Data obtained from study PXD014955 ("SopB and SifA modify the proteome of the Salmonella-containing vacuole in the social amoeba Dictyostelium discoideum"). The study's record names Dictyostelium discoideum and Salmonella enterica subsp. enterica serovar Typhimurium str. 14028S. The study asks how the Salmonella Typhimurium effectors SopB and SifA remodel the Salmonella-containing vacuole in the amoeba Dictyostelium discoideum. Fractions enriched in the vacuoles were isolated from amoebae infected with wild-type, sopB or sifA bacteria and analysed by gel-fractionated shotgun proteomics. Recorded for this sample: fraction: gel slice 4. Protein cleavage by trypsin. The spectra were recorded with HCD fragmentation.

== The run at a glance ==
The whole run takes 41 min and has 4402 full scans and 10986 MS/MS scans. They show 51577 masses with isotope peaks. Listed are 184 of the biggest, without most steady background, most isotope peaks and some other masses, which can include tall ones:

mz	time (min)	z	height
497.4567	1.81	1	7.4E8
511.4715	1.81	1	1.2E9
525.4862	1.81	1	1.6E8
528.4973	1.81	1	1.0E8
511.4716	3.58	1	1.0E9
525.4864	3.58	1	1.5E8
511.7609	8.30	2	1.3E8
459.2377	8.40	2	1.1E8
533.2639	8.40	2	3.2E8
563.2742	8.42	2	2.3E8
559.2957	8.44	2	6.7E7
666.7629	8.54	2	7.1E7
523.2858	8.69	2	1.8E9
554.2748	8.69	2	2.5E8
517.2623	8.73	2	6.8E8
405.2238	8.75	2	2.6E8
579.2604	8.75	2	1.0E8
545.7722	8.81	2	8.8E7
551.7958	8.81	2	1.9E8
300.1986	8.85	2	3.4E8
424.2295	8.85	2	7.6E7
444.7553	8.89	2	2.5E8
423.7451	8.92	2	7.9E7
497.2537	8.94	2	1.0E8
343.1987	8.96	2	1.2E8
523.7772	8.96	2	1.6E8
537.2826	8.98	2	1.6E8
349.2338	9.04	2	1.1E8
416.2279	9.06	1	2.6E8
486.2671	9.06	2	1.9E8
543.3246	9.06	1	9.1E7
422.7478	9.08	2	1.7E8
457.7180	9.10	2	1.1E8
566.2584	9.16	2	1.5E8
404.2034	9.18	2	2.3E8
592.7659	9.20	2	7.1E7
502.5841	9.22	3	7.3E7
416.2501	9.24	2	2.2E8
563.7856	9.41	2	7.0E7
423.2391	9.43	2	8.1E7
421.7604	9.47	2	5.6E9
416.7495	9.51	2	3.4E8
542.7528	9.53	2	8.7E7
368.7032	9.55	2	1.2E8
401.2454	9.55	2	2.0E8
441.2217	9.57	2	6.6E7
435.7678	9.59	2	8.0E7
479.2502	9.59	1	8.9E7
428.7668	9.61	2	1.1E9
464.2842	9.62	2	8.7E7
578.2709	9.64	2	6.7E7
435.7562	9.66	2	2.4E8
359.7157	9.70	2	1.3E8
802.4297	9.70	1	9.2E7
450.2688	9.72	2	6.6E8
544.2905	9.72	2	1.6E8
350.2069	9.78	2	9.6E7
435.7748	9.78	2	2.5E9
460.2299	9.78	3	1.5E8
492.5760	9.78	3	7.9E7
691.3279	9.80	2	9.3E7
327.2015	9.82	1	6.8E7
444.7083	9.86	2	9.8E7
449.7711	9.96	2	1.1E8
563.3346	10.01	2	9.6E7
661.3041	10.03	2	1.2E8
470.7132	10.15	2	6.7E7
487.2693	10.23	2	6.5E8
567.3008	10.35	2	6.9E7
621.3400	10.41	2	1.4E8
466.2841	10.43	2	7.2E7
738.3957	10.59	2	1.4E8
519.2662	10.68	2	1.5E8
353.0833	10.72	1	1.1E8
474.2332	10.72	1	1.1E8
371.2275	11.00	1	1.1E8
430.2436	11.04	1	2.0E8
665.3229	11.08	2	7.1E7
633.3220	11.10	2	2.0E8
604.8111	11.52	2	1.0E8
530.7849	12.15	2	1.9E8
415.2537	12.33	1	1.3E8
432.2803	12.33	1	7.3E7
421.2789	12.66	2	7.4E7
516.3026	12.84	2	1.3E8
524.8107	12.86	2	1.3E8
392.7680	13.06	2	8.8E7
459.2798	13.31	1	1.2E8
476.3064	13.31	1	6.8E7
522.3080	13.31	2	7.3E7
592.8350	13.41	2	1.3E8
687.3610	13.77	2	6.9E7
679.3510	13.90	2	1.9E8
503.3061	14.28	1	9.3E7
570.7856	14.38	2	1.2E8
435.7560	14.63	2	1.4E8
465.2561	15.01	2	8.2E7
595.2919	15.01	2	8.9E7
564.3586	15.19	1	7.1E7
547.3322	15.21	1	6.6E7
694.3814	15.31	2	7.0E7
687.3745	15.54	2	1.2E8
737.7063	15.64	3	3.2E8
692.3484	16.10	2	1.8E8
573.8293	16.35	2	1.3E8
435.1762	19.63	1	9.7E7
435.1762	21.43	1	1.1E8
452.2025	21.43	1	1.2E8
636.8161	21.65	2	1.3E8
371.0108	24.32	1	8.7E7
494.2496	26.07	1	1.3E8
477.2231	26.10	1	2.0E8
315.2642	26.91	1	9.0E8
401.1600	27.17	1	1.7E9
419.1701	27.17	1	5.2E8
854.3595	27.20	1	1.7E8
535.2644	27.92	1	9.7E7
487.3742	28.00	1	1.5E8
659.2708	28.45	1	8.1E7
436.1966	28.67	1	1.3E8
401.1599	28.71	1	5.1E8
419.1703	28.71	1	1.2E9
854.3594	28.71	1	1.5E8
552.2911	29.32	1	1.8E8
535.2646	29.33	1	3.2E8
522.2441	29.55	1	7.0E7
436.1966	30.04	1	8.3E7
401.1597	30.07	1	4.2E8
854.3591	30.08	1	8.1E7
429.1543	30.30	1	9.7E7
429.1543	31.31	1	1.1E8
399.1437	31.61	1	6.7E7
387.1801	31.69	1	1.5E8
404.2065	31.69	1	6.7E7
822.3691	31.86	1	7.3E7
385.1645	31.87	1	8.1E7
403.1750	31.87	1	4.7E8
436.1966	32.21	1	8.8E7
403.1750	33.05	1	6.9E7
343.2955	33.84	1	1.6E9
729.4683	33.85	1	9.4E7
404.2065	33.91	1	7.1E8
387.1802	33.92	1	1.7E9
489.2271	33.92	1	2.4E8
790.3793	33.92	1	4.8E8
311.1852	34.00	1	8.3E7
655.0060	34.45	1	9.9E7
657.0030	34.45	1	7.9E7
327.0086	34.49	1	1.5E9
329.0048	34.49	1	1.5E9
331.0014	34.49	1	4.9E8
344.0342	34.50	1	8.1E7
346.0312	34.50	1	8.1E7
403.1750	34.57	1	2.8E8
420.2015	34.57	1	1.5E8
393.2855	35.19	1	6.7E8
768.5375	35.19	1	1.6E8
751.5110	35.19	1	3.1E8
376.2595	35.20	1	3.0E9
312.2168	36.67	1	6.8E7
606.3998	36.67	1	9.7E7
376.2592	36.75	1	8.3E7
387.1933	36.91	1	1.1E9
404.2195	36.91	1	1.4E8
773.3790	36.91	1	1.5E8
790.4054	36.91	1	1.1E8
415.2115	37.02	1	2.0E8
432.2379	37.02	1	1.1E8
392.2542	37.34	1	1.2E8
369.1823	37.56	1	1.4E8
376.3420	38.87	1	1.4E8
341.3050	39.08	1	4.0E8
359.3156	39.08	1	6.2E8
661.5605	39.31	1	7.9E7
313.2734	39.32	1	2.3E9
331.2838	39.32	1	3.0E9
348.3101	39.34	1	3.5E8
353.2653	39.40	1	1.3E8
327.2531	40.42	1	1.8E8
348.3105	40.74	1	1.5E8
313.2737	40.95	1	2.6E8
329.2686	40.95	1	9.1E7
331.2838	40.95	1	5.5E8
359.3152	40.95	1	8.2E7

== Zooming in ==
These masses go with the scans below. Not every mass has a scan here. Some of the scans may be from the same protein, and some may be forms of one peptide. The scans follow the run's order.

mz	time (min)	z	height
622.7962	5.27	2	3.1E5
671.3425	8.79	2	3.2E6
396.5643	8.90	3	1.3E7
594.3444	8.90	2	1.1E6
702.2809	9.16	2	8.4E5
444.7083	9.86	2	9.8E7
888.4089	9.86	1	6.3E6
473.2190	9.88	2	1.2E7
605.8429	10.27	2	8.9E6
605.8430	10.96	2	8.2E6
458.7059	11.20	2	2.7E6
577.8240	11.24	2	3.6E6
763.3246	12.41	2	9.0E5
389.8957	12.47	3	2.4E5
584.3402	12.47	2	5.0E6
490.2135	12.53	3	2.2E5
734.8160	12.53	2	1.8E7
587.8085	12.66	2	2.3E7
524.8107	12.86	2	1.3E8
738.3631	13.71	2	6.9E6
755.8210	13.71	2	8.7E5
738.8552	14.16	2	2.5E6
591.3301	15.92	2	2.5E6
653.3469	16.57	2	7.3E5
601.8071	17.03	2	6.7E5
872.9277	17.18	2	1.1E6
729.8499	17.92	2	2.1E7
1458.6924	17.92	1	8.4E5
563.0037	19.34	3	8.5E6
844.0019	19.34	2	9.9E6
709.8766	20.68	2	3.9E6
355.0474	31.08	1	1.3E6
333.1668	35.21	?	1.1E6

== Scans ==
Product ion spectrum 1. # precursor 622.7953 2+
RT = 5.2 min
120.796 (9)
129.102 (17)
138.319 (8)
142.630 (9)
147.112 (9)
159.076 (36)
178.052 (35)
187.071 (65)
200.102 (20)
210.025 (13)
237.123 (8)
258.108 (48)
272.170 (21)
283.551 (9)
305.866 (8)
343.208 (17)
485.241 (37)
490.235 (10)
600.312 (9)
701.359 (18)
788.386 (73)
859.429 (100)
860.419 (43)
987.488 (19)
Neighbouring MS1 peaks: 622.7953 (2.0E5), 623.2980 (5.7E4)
Peaks accounted for:
* 272.17 = y2
* 343.21 = y3
* 600.31 = y5
* 701.36 = y6
* 788.39 = y7
* 859.43 = y8
* 987.49 = y9
* 187.07 = b2
* 258.11 = b3
* 485.24 = y9-H2O^2
* 159.08 = a2
* 200.10 = int AQ
Proposed peptide: DAAQASTQEAPR - 0.99
From: Nck-associated protein 1 homolog (napA, Q869Q3)

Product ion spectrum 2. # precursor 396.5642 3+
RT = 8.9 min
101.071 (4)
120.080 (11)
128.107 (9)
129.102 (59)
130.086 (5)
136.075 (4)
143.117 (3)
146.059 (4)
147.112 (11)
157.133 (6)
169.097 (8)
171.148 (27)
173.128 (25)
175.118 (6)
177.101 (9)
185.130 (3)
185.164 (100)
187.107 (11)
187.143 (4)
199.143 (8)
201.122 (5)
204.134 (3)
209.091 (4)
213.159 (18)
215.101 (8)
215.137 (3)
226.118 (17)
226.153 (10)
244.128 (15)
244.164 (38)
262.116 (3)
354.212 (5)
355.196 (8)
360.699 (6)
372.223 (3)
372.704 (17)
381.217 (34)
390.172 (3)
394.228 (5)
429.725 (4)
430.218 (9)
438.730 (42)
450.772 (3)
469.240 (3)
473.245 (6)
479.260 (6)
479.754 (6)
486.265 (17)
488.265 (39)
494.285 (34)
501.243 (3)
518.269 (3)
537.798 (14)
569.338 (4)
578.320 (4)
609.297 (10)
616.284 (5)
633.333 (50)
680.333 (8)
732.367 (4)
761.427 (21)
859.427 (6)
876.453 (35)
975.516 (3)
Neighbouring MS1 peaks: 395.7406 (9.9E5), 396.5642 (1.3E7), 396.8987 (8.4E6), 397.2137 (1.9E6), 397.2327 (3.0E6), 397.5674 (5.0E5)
Peaks accounted for:
* 147.11 = y1
* 244.16 = y2
* 372.22 = y3
* 486.27 = y4
* 633.33 = y5
* 761.43 = y6
* 381.22 = y6^2
* 876.45 = y7
* 438.73 = y7^2
* 975.52 = y8
* 488.27 = y8^2
* 537.80 = y9^2
* 213.16 = b2
* 129.10 = y1-H2O
* 130.09 = y1-NH3
* 226.15 = y2-H2O
* 354.21 = y3-H2O
* 355.20 = y3-NH3
* 469.24 = y4-NH3
* 372.70 = y6-NH3^2
* 859.43 = y7-NH3
* 429.73 = y7-H2O^2
* 430.22 = y7-NH3^2
* 479.26 = y8-H2O^2
* 479.75 = y8-NH3^2
* 185.16 = a2
* 171.15 = int VV-CO
* 187.11 = int VD-CO
* 199.14 = int VV
* 215.10 = int VD
* 226.12 = int QP
* 244.13 = int DK
* 262.12 = int FN
* 518.27 = int KFNQ
* 101.07 = imm. Q
* 120.08 = imm. F
Proposed peptide: LVVDKFNQPK - 0.99
From: Major vault protein beta (mvpB, P54659)

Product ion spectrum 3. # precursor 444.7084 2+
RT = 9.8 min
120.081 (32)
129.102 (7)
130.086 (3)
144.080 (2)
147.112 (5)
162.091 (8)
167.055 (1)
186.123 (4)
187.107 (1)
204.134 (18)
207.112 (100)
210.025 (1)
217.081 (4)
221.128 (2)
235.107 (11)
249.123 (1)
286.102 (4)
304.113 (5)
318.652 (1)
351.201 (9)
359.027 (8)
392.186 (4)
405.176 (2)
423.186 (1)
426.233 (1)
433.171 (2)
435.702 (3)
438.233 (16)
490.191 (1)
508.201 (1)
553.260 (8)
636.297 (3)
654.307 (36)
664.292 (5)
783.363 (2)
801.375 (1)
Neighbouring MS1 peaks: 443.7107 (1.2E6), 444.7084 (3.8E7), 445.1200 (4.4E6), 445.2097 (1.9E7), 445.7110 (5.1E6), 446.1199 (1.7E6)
Peaks accounted for:
* 147.11 = y1
* 204.13 = y2
* 351.20 = y3
* 438.23 = y4
* 553.26 = y5
* 654.31 = y6
* 801.38 = y7
* 235.11 = b2
* 129.10 = y1-H2O
* 130.09 = y1-NH3
* 186.12 = y2-H2O
* 187.11 = y2-NH3
* 636.30 = y6-H2O
* 318.65 = y6-H2O^2
* 783.36 = y7-H2O
* 392.19 = y7-H2O^2
* 433.17 = b4-H2O
* 207.11 = a2
* 435.70 = prec-H2O^2
* 217.08 = int TD
* 221.13 = int FT-CO
* 249.12 = int FT
* 286.10 = int TDS-H2O
* 304.11 = int TDS
* 120.08 = imm. F
Proposed peptide: SFTDSFGK - 0.99
From: Major vault protein beta (mvpB, P54659)

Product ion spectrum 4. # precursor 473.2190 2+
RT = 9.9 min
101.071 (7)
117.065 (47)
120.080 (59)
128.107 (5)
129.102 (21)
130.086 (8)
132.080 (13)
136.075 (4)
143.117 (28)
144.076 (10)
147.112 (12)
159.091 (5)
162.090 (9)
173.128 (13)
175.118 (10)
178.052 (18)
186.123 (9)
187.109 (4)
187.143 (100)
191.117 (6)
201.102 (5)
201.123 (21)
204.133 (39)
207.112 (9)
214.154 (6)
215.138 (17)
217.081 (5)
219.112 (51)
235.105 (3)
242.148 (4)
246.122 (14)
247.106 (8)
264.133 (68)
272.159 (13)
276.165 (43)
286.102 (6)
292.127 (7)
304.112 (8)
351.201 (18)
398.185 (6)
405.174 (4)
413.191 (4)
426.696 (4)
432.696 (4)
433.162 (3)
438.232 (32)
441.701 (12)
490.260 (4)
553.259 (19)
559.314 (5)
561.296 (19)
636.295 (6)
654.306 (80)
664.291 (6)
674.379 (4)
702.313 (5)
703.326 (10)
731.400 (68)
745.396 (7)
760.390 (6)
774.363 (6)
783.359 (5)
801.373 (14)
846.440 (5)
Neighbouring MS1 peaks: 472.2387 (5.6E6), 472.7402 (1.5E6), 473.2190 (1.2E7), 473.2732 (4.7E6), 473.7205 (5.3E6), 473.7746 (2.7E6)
Peaks accounted for: none
Proposed peptide: no reliable match

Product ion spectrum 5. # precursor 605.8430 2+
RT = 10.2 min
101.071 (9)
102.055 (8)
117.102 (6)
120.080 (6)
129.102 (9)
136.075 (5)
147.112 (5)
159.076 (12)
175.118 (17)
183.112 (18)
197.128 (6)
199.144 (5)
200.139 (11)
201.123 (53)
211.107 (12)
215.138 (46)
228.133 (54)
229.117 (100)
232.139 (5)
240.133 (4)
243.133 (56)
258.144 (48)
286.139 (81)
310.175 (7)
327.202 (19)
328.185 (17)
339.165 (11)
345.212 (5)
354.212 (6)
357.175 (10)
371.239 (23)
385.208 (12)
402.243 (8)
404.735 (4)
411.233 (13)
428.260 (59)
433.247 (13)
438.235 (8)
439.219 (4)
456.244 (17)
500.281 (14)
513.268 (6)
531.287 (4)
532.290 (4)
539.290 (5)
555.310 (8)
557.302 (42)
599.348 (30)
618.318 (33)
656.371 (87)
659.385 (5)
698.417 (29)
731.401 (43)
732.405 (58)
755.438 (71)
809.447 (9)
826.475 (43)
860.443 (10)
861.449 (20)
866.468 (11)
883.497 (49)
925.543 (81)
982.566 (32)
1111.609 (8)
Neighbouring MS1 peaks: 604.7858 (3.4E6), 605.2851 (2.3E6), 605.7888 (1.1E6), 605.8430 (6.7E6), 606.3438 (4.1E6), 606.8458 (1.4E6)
Peaks accounted for:
* 175.12 = y1
* 371.24 = y3
* 557.30 = y4
* 656.37 = y5
* 755.44 = y6
* 883.50 = y7
* 982.57 = y8
* 1111.61 = y9
* 229.12 = b2
* 328.19 = b3
* 456.24 = b4
* 555.31 = b5
* 354.21 = y3-NH3
* 539.29 = y4-H2O
* 866.47 = y7-NH3
* 433.25 = y7-H2O^2
* 211.11 = b2-H2O
* 310.18 = b3-H2O
* 438.24 = b4-H2O
* 439.22 = b4-NH3
* 201.12 = a2
* 327.20 = int VQV
* 339.17 = int EVQ-H2O
* 357.18 = int EVQ
* 385.21 = int VVE[Carbamidomethyl]
* 513.27 = int QVVE[Carbamidomethyl]
* 101.07 = imm. Q
* 102.06 = imm. E
Proposed peptide: VEVQVVE[Carbamidomethyl]PVR - 0.70
From: Major vault protein beta (mvpB, P54659), if the peptide is right

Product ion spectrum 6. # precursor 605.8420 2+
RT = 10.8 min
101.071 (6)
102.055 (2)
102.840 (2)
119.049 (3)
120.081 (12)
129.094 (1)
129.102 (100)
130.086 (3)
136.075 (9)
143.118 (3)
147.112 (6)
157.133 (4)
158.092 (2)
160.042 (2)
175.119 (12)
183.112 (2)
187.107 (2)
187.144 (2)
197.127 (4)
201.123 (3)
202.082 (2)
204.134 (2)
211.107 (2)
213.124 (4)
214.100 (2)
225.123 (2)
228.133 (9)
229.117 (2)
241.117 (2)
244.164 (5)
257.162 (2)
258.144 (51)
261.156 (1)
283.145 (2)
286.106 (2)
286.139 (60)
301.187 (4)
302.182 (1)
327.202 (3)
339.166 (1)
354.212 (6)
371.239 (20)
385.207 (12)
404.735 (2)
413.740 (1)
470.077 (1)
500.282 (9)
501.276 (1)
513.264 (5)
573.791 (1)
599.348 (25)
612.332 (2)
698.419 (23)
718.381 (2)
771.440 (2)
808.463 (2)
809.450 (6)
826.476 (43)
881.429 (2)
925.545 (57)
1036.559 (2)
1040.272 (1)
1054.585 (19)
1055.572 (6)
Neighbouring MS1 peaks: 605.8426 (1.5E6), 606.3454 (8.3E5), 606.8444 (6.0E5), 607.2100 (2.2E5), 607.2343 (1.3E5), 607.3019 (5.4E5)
Peaks accounted for:
* 175.12 = y1
* 371.24 = y3
* 500.28 = y4
* 599.35 = y5
* 698.42 = y6
* 826.48 = y7
* 413.74 = y7^2
* 925.55 = y8
* 1054.59 = y9
* 286.14 = b2
* 385.21 = b3
* 513.26 = b4
* 612.33 = b5
* 1036.56 = b9
* 158.09 = y1-NH3
* 257.16 = y2-NH3
* 354.21 = y3-NH3
* 808.46 = y7-H2O
* 809.45 = y7-NH3
* 404.74 = y7-H2O^2
* 129.10 = a1
* 258.14 = a2
* 197.13 = int PV
* 201.12 = int EV-CO
* 211.11 = int EV-H2O
* 228.13 = int VQ
* 229.12 = int EV
* 327.20 = int VQV
* 101.07 = imm. Q
* 102.06 = imm. E
Proposed peptide: [Carbamidomethyl]-VEVQVVEPVR - 0.85
From: Major vault protein beta (mvpB, P54659)

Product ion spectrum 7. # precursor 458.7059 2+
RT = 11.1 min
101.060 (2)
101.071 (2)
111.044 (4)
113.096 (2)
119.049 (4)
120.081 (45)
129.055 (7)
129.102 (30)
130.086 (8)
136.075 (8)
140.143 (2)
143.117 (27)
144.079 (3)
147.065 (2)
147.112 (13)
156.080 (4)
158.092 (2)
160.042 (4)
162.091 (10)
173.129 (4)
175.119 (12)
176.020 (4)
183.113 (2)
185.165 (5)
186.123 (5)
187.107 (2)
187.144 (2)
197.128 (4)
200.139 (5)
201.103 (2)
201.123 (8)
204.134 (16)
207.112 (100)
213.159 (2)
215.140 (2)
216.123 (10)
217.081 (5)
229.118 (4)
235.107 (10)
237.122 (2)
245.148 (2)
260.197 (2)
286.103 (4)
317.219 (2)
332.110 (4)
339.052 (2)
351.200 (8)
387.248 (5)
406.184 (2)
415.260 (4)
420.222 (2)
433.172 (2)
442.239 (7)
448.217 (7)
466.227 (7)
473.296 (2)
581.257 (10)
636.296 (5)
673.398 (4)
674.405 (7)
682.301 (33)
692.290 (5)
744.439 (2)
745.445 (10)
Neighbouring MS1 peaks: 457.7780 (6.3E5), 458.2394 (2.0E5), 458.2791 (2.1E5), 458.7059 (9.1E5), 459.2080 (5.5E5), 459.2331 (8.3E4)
Compared with scan 3, the neutral mass is about 28.00 Da heavier. The peaks in common include scan 3's b2, y1, y2 and y3. Moved by the same mass: scan 3's y4 to 466.23, y5 to 581.26, y6 to 682.30.
Peaks accounted for:
* 147.11 = y1
* 204.13 = y2
* 351.20 = y3
* 466.23 = y4
* 581.26 = y5
* 682.30 = y6
* 235.11 = b2
* 129.10 = y1-H2O
* 130.09 = y1-NH3
* 186.12 = y2-H2O
* 187.11 = y2-NH3
* 448.22 = y4-H2O
* 406.18 = y7-H2O^2
* 433.17 = b4-H2O
* 207.11 = a2
* 217.08 = int TD
* 332.11 = int TDS[Formyl]
* 120.08 = imm. F
Proposed peptide: SFTDS[Formyl]FGK - 0.90
From: Major vault protein beta (mvpB, P54659)

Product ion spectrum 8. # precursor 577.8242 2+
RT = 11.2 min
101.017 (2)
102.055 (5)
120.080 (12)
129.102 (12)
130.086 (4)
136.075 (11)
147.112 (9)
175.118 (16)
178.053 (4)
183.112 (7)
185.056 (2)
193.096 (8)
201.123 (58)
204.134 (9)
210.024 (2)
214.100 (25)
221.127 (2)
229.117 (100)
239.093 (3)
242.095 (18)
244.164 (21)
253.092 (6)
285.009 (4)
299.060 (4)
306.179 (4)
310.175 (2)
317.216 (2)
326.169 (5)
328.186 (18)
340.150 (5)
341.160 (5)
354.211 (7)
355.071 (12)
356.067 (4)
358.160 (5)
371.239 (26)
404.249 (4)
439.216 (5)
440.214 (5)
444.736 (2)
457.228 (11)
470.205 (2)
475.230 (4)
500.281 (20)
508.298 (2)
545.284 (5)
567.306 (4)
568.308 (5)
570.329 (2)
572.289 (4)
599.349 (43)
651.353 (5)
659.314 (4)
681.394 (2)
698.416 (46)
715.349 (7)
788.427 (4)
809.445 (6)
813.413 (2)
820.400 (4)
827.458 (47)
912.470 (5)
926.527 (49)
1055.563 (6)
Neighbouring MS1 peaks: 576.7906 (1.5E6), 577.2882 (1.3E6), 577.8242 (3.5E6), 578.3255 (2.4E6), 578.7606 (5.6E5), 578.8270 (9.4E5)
Compared with scan 6, this peptide measures about 56.04 Da lighter. Shared peaks include scan 6's y1, y3, y4, y5 and y6. Shifted by that mass: that scan's b4 to 457.23.
Peaks accounted for:
* 175.12 = y1
* 371.24 = y3
* 500.28 = y4
* 599.35 = y5
* 698.42 = y6
* 827.46 = y7
* 926.53 = y8
* 1055.56 = y9
* 229.12 = b2
* 328.19 = b3
* 457.23 = b4
* 354.21 = y3-NH3
* 681.39 = y6-NH3
* 809.45 = y7-H2O
* 310.18 = b3-H2O
* 439.22 = b4-H2O
* 201.12 = a2
* 326.17 = int VEP
* 340.15 = int EVQ[Deamidated]-H2O
* 358.16 = int EVQ[Deamidated]
* 102.06 = imm. E
Proposed peptide: VEVQ[Deamidated]VVEPVR - 0.99
From: Major vault protein beta (mvpB, P54659)

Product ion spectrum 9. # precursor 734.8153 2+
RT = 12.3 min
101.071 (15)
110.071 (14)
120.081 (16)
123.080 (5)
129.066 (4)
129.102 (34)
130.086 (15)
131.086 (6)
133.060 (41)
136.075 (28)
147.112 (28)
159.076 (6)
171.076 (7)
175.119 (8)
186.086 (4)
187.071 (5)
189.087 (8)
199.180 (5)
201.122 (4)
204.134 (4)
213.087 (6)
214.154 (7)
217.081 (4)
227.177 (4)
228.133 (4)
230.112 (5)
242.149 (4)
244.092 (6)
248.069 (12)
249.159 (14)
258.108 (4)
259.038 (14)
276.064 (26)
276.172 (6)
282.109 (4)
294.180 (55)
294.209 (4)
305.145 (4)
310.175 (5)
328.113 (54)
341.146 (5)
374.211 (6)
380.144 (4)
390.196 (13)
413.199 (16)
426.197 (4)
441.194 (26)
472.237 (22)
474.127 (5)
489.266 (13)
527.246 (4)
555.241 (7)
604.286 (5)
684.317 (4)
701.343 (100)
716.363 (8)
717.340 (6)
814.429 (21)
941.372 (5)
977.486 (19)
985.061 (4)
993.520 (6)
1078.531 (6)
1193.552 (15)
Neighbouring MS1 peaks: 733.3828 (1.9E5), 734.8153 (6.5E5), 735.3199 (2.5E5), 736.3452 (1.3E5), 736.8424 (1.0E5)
Peaks accounted for:
* 147.11 = y1
* 390.20 = y3
* 489.27 = y4
* 604.29 = y5
* 701.34 = y6
* 814.43 = y7
* 977.49 = y8
* 1078.53 = y9
* 1193.55 = y10
* 276.06 = b2
* 129.10 = y1-H2O
* 130.09 = y1-NH3
* 472.24 = y4-NH3
* 684.32 = y6-NH3
* 474.13 = b4-H2O
* 248.07 = a2
* 189.09 = int DT-CO
* 213.09 = int PD
* 217.08 = int DT
* 244.09 = int NE
* 380.14 = int DTY
* 426.20 = int PDVN
* 555.24 = int PDVNE
* 136.08 = imm. Y
Proposed peptide: DC[Carbamidomethyl]DTYIPDVNEK - 0.99
From: Major vault protein beta (mvpB, P54659)

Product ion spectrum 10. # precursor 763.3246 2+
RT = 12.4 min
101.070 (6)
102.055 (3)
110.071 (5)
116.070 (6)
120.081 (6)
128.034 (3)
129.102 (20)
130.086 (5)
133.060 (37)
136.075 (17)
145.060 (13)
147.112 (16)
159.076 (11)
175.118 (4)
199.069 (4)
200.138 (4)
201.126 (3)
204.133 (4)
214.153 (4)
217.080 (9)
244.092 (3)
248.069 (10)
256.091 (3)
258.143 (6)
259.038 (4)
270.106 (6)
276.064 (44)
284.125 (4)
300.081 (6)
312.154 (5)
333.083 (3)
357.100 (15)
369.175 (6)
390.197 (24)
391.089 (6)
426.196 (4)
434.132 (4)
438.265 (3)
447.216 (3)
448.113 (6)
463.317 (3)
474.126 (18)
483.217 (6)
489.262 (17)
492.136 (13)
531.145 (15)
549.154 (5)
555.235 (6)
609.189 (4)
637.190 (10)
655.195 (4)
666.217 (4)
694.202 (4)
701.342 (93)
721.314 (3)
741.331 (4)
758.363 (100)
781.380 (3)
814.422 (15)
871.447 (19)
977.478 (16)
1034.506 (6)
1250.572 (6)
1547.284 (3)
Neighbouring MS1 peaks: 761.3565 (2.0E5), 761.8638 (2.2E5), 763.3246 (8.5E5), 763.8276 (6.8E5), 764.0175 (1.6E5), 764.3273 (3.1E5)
Compared with scan 9, this peptide measures about 57.02 Da heavier. Recurring here: that scan's b2, y1, y3 and y4. Shifted by that mass: scan 9's y6 to 758.36, y7 to 871.45, y8 to 1034.51, y10 to 1250.57.
Peaks accounted for:
* 147.11 = y1
* 390.20 = y3
* 489.26 = y4
* 758.36 = y6
* 871.45 = y7
* 1034.51 = y8
* 1250.57 = y10
* 276.06 = b2
* 391.09 = b3
* 492.14 = b4
* 655.20 = b5
* 129.10 = y1-H2O
* 130.09 = y1-NH3
* 258.14 = y2-H2O
* 741.33 = y6-NH3
* 474.13 = b4-H2O
* 637.19 = b5-H2O
* 248.07 = a2
* 199.07 = int DT-H2O
* 217.08 = int DT
* 244.09 = int NE
* 270.11 = int PD[Carbamidomethyl]
* 369.18 = int PD[Carbamidomethyl]V
* 483.22 = int PD[Carbamidomethyl]VN
* 102.06 = imm. E
* 136.08 = imm. Y
Proposed peptide: DC[Carbamidomethyl]DTYIPD[Carbamidomethyl]VNEK - 0.75
From: Major vault protein beta (mvpB, P54659), if the peptide is right

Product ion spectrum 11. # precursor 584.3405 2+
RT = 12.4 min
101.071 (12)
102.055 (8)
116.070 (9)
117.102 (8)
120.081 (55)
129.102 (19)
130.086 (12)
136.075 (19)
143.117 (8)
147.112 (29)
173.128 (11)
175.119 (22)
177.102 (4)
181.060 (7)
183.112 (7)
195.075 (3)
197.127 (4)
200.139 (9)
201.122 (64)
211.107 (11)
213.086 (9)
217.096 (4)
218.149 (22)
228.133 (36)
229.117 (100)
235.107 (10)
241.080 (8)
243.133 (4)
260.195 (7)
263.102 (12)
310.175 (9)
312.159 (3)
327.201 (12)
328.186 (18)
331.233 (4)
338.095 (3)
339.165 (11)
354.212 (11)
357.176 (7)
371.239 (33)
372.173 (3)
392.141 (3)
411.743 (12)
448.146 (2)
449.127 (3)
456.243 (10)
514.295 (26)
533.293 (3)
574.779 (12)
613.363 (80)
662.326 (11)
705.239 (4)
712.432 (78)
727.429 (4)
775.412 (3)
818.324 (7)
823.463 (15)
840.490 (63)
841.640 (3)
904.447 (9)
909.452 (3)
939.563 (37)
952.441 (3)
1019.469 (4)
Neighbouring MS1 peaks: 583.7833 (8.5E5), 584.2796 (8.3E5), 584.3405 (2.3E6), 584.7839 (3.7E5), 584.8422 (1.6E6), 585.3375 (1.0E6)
Against scan 8, this peptide measures about 13.03 Da heavier. Shared peaks include scan 8's b2, b3, y1 and y3. Moved by the same mass: that scan's y7 to 840.49, y8 to 939.56.
Peaks accounted for:
* 175.12 = y1
* 371.24 = y3
* 514.30 = y4
* 613.36 = y5
* 712.43 = y6
* 840.49 = y7
* 939.56 = y8
* 229.12 = b2
* 328.19 = b3
* 456.24 = b4
* 354.21 = y3-NH3
* 823.46 = y7-NH3
* 411.74 = y7-H2O^2
* 211.11 = b2-H2O
* 310.18 = b3-H2O
* 201.12 = a2
* 197.13 = int PV
* 200.14 = int VQ-CO
* 228.13 = int VQ
* 243.13 = int VE[Methyl]
* 327.20 = int VQV
* 339.17 = int EVQ-H2O
* 357.18 = int EVQ
* 101.07 = imm. Q
* 102.06 = imm. E
Proposed peptide: VEVQVVE[Methyl]PVR - 0.90
From: Major vault protein beta (mvpB, P54659)

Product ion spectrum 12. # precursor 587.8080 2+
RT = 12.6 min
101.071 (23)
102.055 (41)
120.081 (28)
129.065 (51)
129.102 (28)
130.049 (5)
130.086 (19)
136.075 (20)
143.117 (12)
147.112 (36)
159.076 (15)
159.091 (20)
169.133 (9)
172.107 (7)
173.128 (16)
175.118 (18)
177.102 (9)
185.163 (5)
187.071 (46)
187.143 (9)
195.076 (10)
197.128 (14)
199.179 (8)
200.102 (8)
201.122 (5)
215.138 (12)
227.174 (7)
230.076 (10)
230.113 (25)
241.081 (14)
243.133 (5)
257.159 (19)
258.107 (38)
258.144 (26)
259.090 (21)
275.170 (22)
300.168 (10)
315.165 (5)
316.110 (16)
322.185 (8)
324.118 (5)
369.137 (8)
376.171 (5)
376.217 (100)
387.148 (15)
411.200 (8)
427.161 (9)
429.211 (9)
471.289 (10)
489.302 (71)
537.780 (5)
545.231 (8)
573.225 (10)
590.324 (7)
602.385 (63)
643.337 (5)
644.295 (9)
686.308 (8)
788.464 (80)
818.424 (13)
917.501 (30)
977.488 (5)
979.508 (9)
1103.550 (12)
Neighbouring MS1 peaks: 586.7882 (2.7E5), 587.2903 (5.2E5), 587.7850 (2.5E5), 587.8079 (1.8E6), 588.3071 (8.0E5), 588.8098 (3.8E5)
Peaks accounted for:
* 147.11 = y1
* 275.17 = y2
* 376.22 = y3
* 489.30 = y4
* 602.39 = y5
* 788.46 = y6
* 917.50 = y7
* 129.07 = b2
* 258.11 = b3
* 387.15 = b4
* 573.23 = b5
* 686.31 = b6
* 129.10 = y1-H2O
* 130.09 = y1-NH3
* 257.16 = y2-H2O
* 258.14 = y2-NH3
* 471.29 = y4-H2O
* 369.14 = b4-H2O
* 101.07 = a2
* 230.11 = a3
* 545.23 = a5
* 159.08 = int GE-CO
* 187.07 = int GE
* 187.14 = int IT-CO
* 197.13 = int IT-H2O
* 199.18 = int II-CO
* 215.14 = int IT
* 227.17 = int II
* 241.08 = int EE-H2O
* 259.09 = int EE
* 300.17 = int WI
* 316.11 = int GEE
* 411.20 = int EWI-H2O
* 429.21 = int EWI
* 102.06 = imm. E
* 159.09 = imm. W
Proposed peptide: AGEEWIITQK - 0.99
From: Major vault protein beta (mvpB, P54659)

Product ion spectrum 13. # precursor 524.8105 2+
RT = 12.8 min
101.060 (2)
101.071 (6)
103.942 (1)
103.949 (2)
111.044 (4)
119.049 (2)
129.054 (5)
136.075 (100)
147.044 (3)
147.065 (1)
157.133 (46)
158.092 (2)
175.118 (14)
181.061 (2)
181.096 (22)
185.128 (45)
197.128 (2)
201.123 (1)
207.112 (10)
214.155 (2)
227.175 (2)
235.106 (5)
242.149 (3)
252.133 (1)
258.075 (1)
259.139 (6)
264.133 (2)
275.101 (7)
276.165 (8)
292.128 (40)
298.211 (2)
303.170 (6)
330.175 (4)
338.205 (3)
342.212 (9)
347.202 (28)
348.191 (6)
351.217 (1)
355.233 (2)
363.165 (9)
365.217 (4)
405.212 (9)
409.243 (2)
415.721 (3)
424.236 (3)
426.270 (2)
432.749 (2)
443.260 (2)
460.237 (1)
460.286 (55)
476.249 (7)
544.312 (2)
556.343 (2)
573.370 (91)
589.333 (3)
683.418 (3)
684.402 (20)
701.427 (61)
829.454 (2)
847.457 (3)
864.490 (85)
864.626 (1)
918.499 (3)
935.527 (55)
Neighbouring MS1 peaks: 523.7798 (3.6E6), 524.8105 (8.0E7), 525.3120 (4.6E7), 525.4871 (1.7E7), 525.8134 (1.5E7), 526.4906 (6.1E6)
Peaks accounted for:
* 175.12 = y1
* 276.17 = y2
* 347.20 = y3
* 460.29 = y4
* 573.37 = y5
* 701.43 = y6
* 351.22 = y6^2
* 864.49 = y7
* 432.75 = y7^2
* 935.53 = y8
* 185.13 = b2
* 348.19 = b3
* 476.25 = b4
* 589.33 = b5
* 158.09 = y1-NH3
* 259.14 = y2-NH3
* 443.26 = y4-NH3
* 556.34 = y5-NH3
* 683.42 = y6-H2O
* 342.21 = y6-H2O^2
* 847.46 = y7-NH3
* 424.24 = y7-NH3^2
* 918.50 = y8-NH3
* 684.40 = b6-H2O
* 157.13 = a2
* 207.11 = int AY-CO
* 214.16 = int QL-CO
* 227.18 = int LL
* 235.11 = int AY
* 242.15 = int QL
* 264.13 = int YQ-CO
* 292.13 = int YQ
* 298.21 = int LLA
* 355.23 = int QLL
* 363.17 = int AYQ
* 405.21 = int YQL
* 426.27 = int QLLA
* 101.07 = imm. Q
* 136.08 = imm. Y
Proposed peptide: IAYQLLATR - 0.99
From: Major vault protein beta (mvpB, P54659)

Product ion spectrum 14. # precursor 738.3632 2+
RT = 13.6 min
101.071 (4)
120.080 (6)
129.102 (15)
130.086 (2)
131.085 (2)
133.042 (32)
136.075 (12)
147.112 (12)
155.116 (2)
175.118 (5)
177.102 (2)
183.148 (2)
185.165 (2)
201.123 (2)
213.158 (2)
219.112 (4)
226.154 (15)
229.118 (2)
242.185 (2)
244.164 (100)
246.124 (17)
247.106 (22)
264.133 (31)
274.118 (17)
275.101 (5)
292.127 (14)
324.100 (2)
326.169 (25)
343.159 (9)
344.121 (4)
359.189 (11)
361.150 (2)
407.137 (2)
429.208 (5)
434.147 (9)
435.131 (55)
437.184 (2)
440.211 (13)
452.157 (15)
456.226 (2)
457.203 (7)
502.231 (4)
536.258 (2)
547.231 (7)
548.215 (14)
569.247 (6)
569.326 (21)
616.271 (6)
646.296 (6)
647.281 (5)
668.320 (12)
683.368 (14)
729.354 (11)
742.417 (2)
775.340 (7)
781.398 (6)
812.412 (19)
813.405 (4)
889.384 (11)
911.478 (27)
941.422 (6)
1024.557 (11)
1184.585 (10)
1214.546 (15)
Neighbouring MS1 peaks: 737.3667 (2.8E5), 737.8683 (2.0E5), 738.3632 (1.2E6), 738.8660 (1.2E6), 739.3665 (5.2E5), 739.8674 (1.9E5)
Peaks accounted for:
* 147.11 = y1
* 244.16 = y2
* 359.19 = y3
* 569.33 = y5
* 683.37 = y6
* 812.41 = y7
* 911.48 = y8
* 1024.56 = y9
* 1184.59 = y10
* 292.13 = b2
* 452.16 = b3
* 129.10 = y1-H2O
* 130.09 = y1-NH3
* 226.15 = y2-H2O
* 274.12 = b2-H2O
* 275.10 = b2-NH3
* 434.15 = b3-H2O
* 435.13 = b3-NH3
* 547.23 = b4-H2O
* 548.22 = b4-NH3
* 646.30 = b5-H2O
* 647.28 = b5-NH3
* 775.34 = b6-H2O
* 889.38 = b7-H2O
* 1214.55 = b10-H2O
* 101.07 = a1
* 264.13 = a2
* 729.35 = prec-H2O^2
* 185.17 = int IV-CO
* 201.12 = int VE-CO
* 213.16 = int IV
* 229.12 = int VE
* 324.10 = int YC[Carbamidomethyl]
* 326.17 = int PID
* 343.16 = int VEN
* 437.18 = int YC[Carbamidomethyl]I
* 440.21 = int VENP
* 502.23 = int C[Carbamidomethyl]IVE
* 133.04 = imm. C(cam)
* 136.08 = imm. Y
Proposed peptide: QYC[Carbamidomethyl]IVENPIDPK - 0.99
From: Major vault protein beta (mvpB, P54659)

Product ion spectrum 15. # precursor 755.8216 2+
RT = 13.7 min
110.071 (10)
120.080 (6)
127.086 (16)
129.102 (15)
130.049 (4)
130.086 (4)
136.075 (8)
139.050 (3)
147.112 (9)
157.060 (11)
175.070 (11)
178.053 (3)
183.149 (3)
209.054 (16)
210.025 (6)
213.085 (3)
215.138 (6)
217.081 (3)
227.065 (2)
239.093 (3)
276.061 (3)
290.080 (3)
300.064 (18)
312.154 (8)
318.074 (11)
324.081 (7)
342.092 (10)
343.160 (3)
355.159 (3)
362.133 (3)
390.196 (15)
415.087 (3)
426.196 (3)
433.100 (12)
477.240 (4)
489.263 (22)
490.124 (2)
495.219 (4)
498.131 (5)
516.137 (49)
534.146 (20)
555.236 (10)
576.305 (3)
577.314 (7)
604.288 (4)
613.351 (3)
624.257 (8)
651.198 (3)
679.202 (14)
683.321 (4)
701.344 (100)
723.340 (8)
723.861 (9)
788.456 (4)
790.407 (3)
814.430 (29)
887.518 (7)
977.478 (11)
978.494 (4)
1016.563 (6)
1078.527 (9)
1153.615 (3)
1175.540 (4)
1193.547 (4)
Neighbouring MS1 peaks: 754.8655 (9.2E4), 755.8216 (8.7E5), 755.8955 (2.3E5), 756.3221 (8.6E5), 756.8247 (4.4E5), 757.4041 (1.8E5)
Against scan 9, this peptide measures about 42.01 Da heavier. Shared peaks include that scan's y3, y4, y5, y6, y7, y8, y9 and y10. Shifted by that mass: scan 9's b2 to 318.07.
Peaks accounted for:
* 147.11 = y1
* 390.20 = y3
* 489.26 = y4
* 604.29 = y5
* 701.34 = y6
* 814.43 = y7
* 977.48 = y8
* 1078.53 = y9
* 1193.55 = y10
* 318.07 = b2
* 433.10 = b3
* 534.15 = b4
* 129.10 = y1-H2O
* 130.09 = y1-NH3
* 683.32 = y6-H2O
* 1175.54 = y10-H2O
* 300.06 = b2-H2O
* 415.09 = b3-H2O
* 516.14 = b4-H2O
* 679.20 = b5-H2O
* 130.05 = a1
* 290.08 = a2
* 213.09 = int PD
* 217.08 = int DT
* 276.06 = int C[Carbamidomethyl]D
* 312.15 = int PDV
* 343.16 = int VNE
* 426.20 = int PDVN
* 555.24 = int PDVNE
* 136.08 = imm. Y
Proposed peptide: [Acetyl]-DC[Carbamidomethyl]DTYIPDVNEK - 0.90
From: Major vault protein beta (mvpB, P54659)

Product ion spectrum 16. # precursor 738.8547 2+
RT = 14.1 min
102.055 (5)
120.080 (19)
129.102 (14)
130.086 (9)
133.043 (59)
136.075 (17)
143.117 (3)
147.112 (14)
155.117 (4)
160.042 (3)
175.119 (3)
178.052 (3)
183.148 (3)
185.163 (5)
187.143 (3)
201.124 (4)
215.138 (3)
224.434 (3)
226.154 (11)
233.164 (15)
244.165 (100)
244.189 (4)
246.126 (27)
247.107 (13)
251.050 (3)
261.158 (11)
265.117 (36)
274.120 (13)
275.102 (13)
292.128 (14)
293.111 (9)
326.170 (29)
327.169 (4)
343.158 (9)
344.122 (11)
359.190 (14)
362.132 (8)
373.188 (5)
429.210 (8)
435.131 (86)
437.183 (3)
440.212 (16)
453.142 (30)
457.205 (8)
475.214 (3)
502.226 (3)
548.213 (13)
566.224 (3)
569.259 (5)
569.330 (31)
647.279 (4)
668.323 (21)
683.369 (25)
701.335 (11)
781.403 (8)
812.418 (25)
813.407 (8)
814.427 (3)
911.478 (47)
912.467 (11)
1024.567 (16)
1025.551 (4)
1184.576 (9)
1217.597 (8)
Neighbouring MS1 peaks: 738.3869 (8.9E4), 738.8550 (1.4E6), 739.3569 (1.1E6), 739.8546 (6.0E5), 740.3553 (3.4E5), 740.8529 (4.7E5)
Compared with scan 14, this peptide measures about 0.98 Da heavier. Shared peaks include that scan's y1, y2, y3, y5, y6, y7, y8 and y9. Shifted by that mass: that scan's b2 to 293.11, b3 to 453.14.
Peaks accounted for:
* 147.11 = y1
* 244.17 = y2
* 359.19 = y3
* 569.33 = y5
* 683.37 = y6
* 812.42 = y7
* 911.48 = y8
* 1024.57 = y9
* 293.11 = b2
* 453.14 = b3
* 566.22 = b4
* 129.10 = y1-H2O
* 130.09 = y1-NH3
* 226.15 = y2-H2O
* 275.10 = b2-H2O
* 435.13 = b3-H2O
* 548.21 = b4-H2O
* 647.28 = b5-H2O
* 102.06 = a1
* 265.12 = a2
* 246.13 = int C[Carbamidomethyl]I-CO
* 274.12 = int C[Carbamidomethyl]I
* 326.17 = int PID
* 343.16 = int VEN
* 373.19 = int C[Carbamidomethyl]IV
* 437.18 = int YC[Carbamidomethyl]I
* 440.21 = int VENP
* 133.04 = imm. C(cam)
* 136.08 = imm. Y
Proposed peptide: Q[Deamidated]YC[Carbamidomethyl]IVENPIDPK - 0.99
From: Major vault protein beta (mvpB, P54659)

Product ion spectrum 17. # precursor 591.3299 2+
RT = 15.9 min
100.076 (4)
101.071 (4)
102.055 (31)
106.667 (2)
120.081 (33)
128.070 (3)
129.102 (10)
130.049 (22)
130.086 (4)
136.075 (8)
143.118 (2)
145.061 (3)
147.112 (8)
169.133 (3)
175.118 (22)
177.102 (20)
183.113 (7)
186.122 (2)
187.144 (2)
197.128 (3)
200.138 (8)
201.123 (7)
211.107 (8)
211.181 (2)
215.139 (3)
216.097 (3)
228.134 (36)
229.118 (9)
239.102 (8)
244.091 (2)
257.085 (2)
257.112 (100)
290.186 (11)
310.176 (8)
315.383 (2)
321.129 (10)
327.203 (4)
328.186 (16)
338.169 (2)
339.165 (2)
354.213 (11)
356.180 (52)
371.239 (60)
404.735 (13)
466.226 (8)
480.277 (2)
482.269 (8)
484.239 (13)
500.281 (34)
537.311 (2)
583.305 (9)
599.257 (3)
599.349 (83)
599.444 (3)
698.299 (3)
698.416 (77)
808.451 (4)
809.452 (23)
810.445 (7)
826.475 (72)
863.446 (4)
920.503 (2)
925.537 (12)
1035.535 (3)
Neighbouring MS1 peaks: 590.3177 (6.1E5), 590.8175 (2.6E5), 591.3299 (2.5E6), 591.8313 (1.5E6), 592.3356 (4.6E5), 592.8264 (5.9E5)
Compared with scan 6, the neutral mass is about 29.02 Da lighter. The peaks in common include scan 6's y1, y3, y4, y5, y6, y7 and y8. Moved by the same mass: scan 6's b2 to 257.11, b3 to 356.18, b4 to 484.24, b5 to 583.31.
Peaks accounted for:
* 175.12 = y1
* 371.24 = y3
* 500.28 = y4
* 599.35 = y5
* 698.42 = y6
* 826.48 = y7
* 925.54 = y8
* 128.07 = b1
* 257.11 = b2
* 356.18 = b3
* 484.24 = b4
* 583.31 = b5
* 354.21 = y3-NH3
* 482.27 = y4-H2O
* 809.45 = y7-NH3
* 404.74 = y7-H2O^2
* 239.10 = b2-H2O
* 338.17 = b3-H2O
* 466.23 = b4-H2O
* 100.08 = a1
* 229.12 = a2
* 328.19 = a3
* 169.13 = int PV-CO
* 197.13 = int PV
* 200.14 = int VQ-CO
* 228.13 = int VQ
* 327.20 = int VQV
* 101.07 = imm. Q
* 102.06 = imm. E
Proposed peptide: [Formyl]-VEVQVVEPVR - 0.90
From: Major vault protein beta (mvpB, P54659)

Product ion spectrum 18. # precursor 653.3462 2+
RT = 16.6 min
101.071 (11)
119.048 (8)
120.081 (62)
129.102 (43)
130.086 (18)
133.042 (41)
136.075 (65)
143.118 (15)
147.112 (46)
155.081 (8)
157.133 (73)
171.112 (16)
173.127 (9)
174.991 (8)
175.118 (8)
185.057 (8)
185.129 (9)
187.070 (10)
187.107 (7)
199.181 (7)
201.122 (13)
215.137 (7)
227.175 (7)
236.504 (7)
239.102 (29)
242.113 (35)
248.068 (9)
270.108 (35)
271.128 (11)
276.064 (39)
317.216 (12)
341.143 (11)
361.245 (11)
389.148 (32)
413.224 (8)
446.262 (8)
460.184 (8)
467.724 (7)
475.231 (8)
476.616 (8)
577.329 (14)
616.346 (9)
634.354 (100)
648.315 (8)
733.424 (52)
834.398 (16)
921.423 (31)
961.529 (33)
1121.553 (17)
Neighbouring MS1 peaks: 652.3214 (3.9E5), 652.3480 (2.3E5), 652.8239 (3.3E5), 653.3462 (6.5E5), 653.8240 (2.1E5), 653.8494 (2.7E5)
Peaks accounted for:
* 147.11 = y1
* 317.22 = y3
* 577.33 = y5
* 634.35 = y6
* 733.42 = y7
* 961.53 = y9
* 1121.55 = y10
* 185.13 = b2
* 460.18 = b4
* 129.10 = y1-H2O
* 130.09 = y1-NH3
* 157.13 = a2
* 143.12 = int GI-CO
* 155.08 = int GP
* 171.11 = int GI
* 248.07 = int C[Carbamidomethyl]D-CO
* 276.06 = int C[Carbamidomethyl]D
* 389.15 = int LC[Carbamidomethyl]D
* 133.04 = imm. C(cam)
* 136.08 = imm. Y
Proposed peptide: ALC[Carbamidomethyl]DLVGPYGIK - 0.99
From: Nck-associated protein 1 homolog (napA, Q869Q3)

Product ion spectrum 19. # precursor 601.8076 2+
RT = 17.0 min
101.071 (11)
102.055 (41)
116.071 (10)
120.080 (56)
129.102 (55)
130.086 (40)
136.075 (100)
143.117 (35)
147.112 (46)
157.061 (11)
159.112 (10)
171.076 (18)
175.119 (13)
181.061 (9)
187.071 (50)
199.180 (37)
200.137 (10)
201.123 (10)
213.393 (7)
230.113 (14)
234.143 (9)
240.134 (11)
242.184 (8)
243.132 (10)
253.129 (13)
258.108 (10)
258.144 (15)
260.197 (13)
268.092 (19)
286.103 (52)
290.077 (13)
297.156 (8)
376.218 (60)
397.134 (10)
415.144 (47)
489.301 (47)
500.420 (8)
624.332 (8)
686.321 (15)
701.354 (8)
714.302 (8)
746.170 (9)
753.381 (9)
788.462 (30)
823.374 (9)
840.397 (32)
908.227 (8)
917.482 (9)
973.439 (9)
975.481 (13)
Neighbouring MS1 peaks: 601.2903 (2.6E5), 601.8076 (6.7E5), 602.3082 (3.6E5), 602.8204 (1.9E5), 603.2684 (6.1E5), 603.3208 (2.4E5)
Against scan 12, the neutral mass is about 28.00 Da heavier. The peaks in common include scan 12's y1, y3, y4 and y6. Shifted by that mass: that scan's b2 to 157.06, b3 to 286.10, b4 to 415.14, b6 to 714.30.
Peaks accounted for:
* 147.11 = y1
* 376.22 = y3
* 489.30 = y4
* 788.46 = y6
* 157.06 = b2
* 286.10 = b3
* 415.14 = b4
* 714.30 = b6
* 129.10 = y1-H2O
* 130.09 = y1-NH3
* 258.14 = y2-NH3
* 268.09 = b3-H2O
* 397.13 = b4-H2O
* 258.11 = a3
* 101.07 = imm. Q
* 102.06 = imm. E
Proposed peptide: [Formyl]-AGEEWIITQK - 0.85
From: Major vault protein beta (mvpB, P54659)

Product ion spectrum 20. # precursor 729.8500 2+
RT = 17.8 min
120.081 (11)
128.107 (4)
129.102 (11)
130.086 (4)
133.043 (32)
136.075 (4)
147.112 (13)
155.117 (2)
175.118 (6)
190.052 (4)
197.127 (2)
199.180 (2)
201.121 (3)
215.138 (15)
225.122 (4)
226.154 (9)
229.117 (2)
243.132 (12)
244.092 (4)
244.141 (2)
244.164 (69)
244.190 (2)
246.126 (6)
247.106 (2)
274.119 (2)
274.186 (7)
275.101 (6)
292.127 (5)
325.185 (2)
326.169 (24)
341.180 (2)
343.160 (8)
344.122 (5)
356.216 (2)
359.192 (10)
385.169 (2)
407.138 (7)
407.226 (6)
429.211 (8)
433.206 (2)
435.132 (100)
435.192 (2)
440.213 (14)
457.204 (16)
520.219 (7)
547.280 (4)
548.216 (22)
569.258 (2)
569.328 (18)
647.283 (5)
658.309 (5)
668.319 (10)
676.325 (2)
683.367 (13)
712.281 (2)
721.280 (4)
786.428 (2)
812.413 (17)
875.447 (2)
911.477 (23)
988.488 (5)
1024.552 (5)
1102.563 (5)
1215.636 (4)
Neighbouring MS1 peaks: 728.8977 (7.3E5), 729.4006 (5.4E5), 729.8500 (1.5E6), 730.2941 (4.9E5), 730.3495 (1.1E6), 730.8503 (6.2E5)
Relative to scan 14, this peptide measures about 17.03 Da lighter. The peaks in common include that scan's y1, y2, y3, y5, y6, y7 and y8. Moved by the same mass: that scan's b2 to 275.10, b3 to 435.13.
Peaks accounted for:
* 147.11 = y1
* 244.16 = y2
* 359.19 = y3
* 569.33 = y5
* 683.37 = y6
* 812.41 = y7
* 911.48 = y8
* 275.10 = b2
* 435.13 = b3
* 548.22 = b4
* 647.28 = b5
* 129.10 = y1-H2O
* 130.09 = y1-NH3
* 226.15 = y2-H2O
* 341.18 = y3-H2O
* 247.11 = a2
* 407.14 = a3
* 520.22 = a4
* 201.12 = int VE-CO
* 229.12 = int VE
* 244.09 = int EN
* 246.13 = int C[Carbamidomethyl]I-CO
* 274.12 = int C[Carbamidomethyl]I
* 325.19 = int NPI
* 326.17 = int PID
* 343.16 = int VEN
* 440.21 = int VENP
* 133.04 = imm. C(cam)
* 136.08 = imm. Y
Proposed peptide: [Gln->pyro-Glu]-QYC[Carbamidomethyl]IVENPIDPK - 0.99
From: Major vault protein beta (mvpB, P54659)

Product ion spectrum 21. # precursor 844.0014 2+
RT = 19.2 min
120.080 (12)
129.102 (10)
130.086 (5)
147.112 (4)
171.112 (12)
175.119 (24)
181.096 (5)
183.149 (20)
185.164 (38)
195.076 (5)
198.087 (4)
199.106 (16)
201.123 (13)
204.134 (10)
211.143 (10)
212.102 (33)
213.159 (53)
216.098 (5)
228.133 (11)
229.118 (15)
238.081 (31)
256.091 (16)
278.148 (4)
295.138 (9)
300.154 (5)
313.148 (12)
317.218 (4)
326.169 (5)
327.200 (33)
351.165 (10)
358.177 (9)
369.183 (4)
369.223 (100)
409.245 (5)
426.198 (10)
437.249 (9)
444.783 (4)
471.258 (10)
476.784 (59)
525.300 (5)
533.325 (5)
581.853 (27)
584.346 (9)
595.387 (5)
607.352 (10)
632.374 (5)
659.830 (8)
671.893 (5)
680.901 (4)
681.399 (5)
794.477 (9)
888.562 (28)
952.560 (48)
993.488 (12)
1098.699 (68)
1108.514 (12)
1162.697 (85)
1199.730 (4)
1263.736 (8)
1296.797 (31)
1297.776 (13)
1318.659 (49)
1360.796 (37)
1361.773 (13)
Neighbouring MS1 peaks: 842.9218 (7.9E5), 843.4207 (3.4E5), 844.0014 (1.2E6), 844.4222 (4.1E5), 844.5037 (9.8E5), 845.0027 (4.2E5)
Peaks accounted for:
* 175.12 = y1
* 369.22 = y3
* 595.39 = y5
* 952.56 = y8
* 476.78 = y8^2
* 533.33 = y9^2
* 1162.70 = y10
* 581.85 = y10^2
* 1263.74 = y11
* 632.37 = y11^2
* 1360.80 = y12
* 680.90 = y12^2
* 213.16 = b2
* 327.20 = b3
* 525.30 = b5
* 888.56 = y8-CH4SO
* 444.78 = y8-CH4SO^2
* 1098.70 = y10-CH4SO
* 1296.80 = y12-CH4SO
* 671.89 = y12-H2O^2
* 185.16 = a2
* 171.11 = int PT-CO
* 181.10 = int PT-H2O
* 183.15 = int PL-CO
* 199.11 = int PT
* 211.14 = int PL
* 212.10 = int NP
* 228.13 = int LN
* 295.14 = int NPT-H2O
* 313.15 = int NPT
* 358.18 = int LPM[Oxidation]
* 409.25 = int PTPL
* 471.26 = int LPM[Oxidation]I
* 584.35 = int PM[Oxidation]ILI
* 681.40 = int PLPM[Oxidation]IL
Proposed peptide: VLNPTPLPM[Oxidation]ILIPPR - 0.99
From: Major vault protein beta (mvpB, P54659)

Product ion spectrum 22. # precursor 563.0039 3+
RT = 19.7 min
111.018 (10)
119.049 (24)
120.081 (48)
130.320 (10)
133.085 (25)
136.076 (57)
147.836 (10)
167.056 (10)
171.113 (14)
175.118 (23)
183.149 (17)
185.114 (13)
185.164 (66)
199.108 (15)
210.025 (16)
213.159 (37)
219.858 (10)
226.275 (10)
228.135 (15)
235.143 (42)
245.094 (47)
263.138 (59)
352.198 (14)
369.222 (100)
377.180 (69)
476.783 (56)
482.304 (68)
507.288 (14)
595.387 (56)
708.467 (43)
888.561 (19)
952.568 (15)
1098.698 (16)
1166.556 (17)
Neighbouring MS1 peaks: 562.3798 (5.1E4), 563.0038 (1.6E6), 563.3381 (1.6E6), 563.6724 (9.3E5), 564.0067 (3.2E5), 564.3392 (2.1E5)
The same neutral mass as scan 21, at another charge. The peaks in common include scan 21's b2, y1, y3, y5, y8 and y8^2.
Peaks accounted for:
* 175.12 = y1
* 369.22 = y3
* 185.11 = y3^2
* 482.30 = y4
* 595.39 = y5
* 708.47 = y6
* 952.57 = y8
* 476.78 = y8^2
* 213.16 = b2
* 352.20 = y3-NH3
* 888.56 = y8-CH4SO
* 1098.70 = y10-CH4SO
* 507.29 = b5-H2O
* 185.16 = a2
* 171.11 = int PT-CO
* 199.11 = int PT
* 228.14 = int LN
* 245.09 = int PM[Oxidation]
Proposed peptide: VLNPTPLPM[Oxidation]ILIPPR - 0.99
From: Major vault protein beta (mvpB, P54659)

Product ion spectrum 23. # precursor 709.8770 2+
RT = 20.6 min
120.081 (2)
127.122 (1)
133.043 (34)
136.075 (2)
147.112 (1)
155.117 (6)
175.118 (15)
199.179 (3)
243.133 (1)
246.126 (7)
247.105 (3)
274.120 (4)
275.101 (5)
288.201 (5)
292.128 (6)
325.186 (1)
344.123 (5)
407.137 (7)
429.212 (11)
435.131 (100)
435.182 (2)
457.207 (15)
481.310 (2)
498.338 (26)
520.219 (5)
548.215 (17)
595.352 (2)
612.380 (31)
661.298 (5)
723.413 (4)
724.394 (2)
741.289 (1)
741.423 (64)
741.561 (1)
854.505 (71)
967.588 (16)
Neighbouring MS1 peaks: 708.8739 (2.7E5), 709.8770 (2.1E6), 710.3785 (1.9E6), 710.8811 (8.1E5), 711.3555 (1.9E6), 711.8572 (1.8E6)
Peaks accounted for:
* 175.12 = y1
* 288.20 = y2
* 498.34 = y4
* 612.38 = y5
* 741.42 = y6
* 854.51 = y7
* 967.59 = y8
* 292.13 = b2
* 481.31 = y4-NH3
* 595.35 = y5-NH3
* 723.41 = y6-H2O
* 724.39 = y6-NH3
* 274.12 = b2-H2O
* 275.10 = b2-NH3
* 435.13 = b3-NH3
* 548.22 = b4-NH3
* 661.30 = b5-NH3
* 243.13 = int IE
* 325.19 = int NPI
* 133.04 = imm. C(cam)
* 136.08 = imm. Y
Proposed peptide: QYC[Carbamidomethyl]IIENPIIR - 0.99
From: Major vault protein beta (mvpB, P54659)

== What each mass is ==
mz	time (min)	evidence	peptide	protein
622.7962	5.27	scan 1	DAAQASTQEAPR	napA
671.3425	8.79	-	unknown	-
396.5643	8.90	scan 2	LVVDKFNQPK	mvpB
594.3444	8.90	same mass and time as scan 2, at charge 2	LVVDKFNQPK	mvpB
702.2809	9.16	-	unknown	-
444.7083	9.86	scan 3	SFTDSFGK	mvpB
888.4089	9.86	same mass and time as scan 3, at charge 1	SFTDSFGK	mvpB
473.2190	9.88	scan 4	unknown	-
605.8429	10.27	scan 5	VEVQVVE[Carbamidomethyl]PVR (uncertain)	mvpB, if the peptide is right
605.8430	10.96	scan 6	[Carbamidomethyl]-VEVQVVEPVR	mvpB
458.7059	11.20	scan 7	SFTDS[Formyl]FGK	mvpB
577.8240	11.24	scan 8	VEVQ[Deamidated]VVEPVR	mvpB
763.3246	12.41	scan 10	DC[Carbamidomethyl]DTYIPD[Carbamidomethyl]VNEK (uncertain)	mvpB, if the peptide is right
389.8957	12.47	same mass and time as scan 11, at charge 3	VEVQVVE[Methyl]PVR	mvpB
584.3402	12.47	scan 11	VEVQVVE[Methyl]PVR	mvpB
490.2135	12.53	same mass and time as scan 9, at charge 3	DC[Carbamidomethyl]DTYIPDVNEK	mvpB
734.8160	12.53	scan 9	DC[Carbamidomethyl]DTYIPDVNEK	mvpB
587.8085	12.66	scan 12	AGEEWIITQK	mvpB
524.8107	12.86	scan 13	IAYQLLATR	mvpB
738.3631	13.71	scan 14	QYC[Carbamidomethyl]IVENPIDPK	mvpB
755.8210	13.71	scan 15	[Acetyl]-DC[Carbamidomethyl]DTYIPDVNEK	mvpB
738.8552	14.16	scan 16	Q[Deamidated]YC[Carbamidomethyl]IVENPIDPK	mvpB
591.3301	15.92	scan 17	[Formyl]-VEVQVVEPVR	mvpB
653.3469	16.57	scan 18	ALC[Carbamidomethyl]DLVGPYGIK	napA
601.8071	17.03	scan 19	[Formyl]-AGEEWIITQK	mvpB
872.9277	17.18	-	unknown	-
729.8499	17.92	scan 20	[Gln->pyro-Glu]-QYC[Carbamidomethyl]IVENPIDPK	mvpB
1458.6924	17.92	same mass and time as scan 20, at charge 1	[Gln->pyro-Glu]-QYC[Carbamidomethyl]IVENPIDPK	mvpB
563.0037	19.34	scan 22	VLNPTPLPM[Oxidation]ILIPPR	mvpB
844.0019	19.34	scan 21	VLNPTPLPM[Oxidation]ILIPPR	mvpB
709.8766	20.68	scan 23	QYC[Carbamidomethyl]IIENPIIR	mvpB
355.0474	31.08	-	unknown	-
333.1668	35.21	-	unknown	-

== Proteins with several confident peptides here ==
- Scans 1 and 18: 2 peptides of Nck-associated protein 1 homolog (napA, Q869Q3). These scans cover residues 322-333 and 857-868 of its 1160 residues.
- Scans 2, 3, 6, 7, 8, 9, 11, 12, 13, 14, 15, 16, 17, 19, 20, 21, 22 and 23: 9 peptides of Major vault protein beta (mvpB, P54659). These scans cover residues 46-71, 77-86, 163-172, 233-249, 253-274 and 288-299 of its 846 residues. Scans 5 and 10 may belong here too.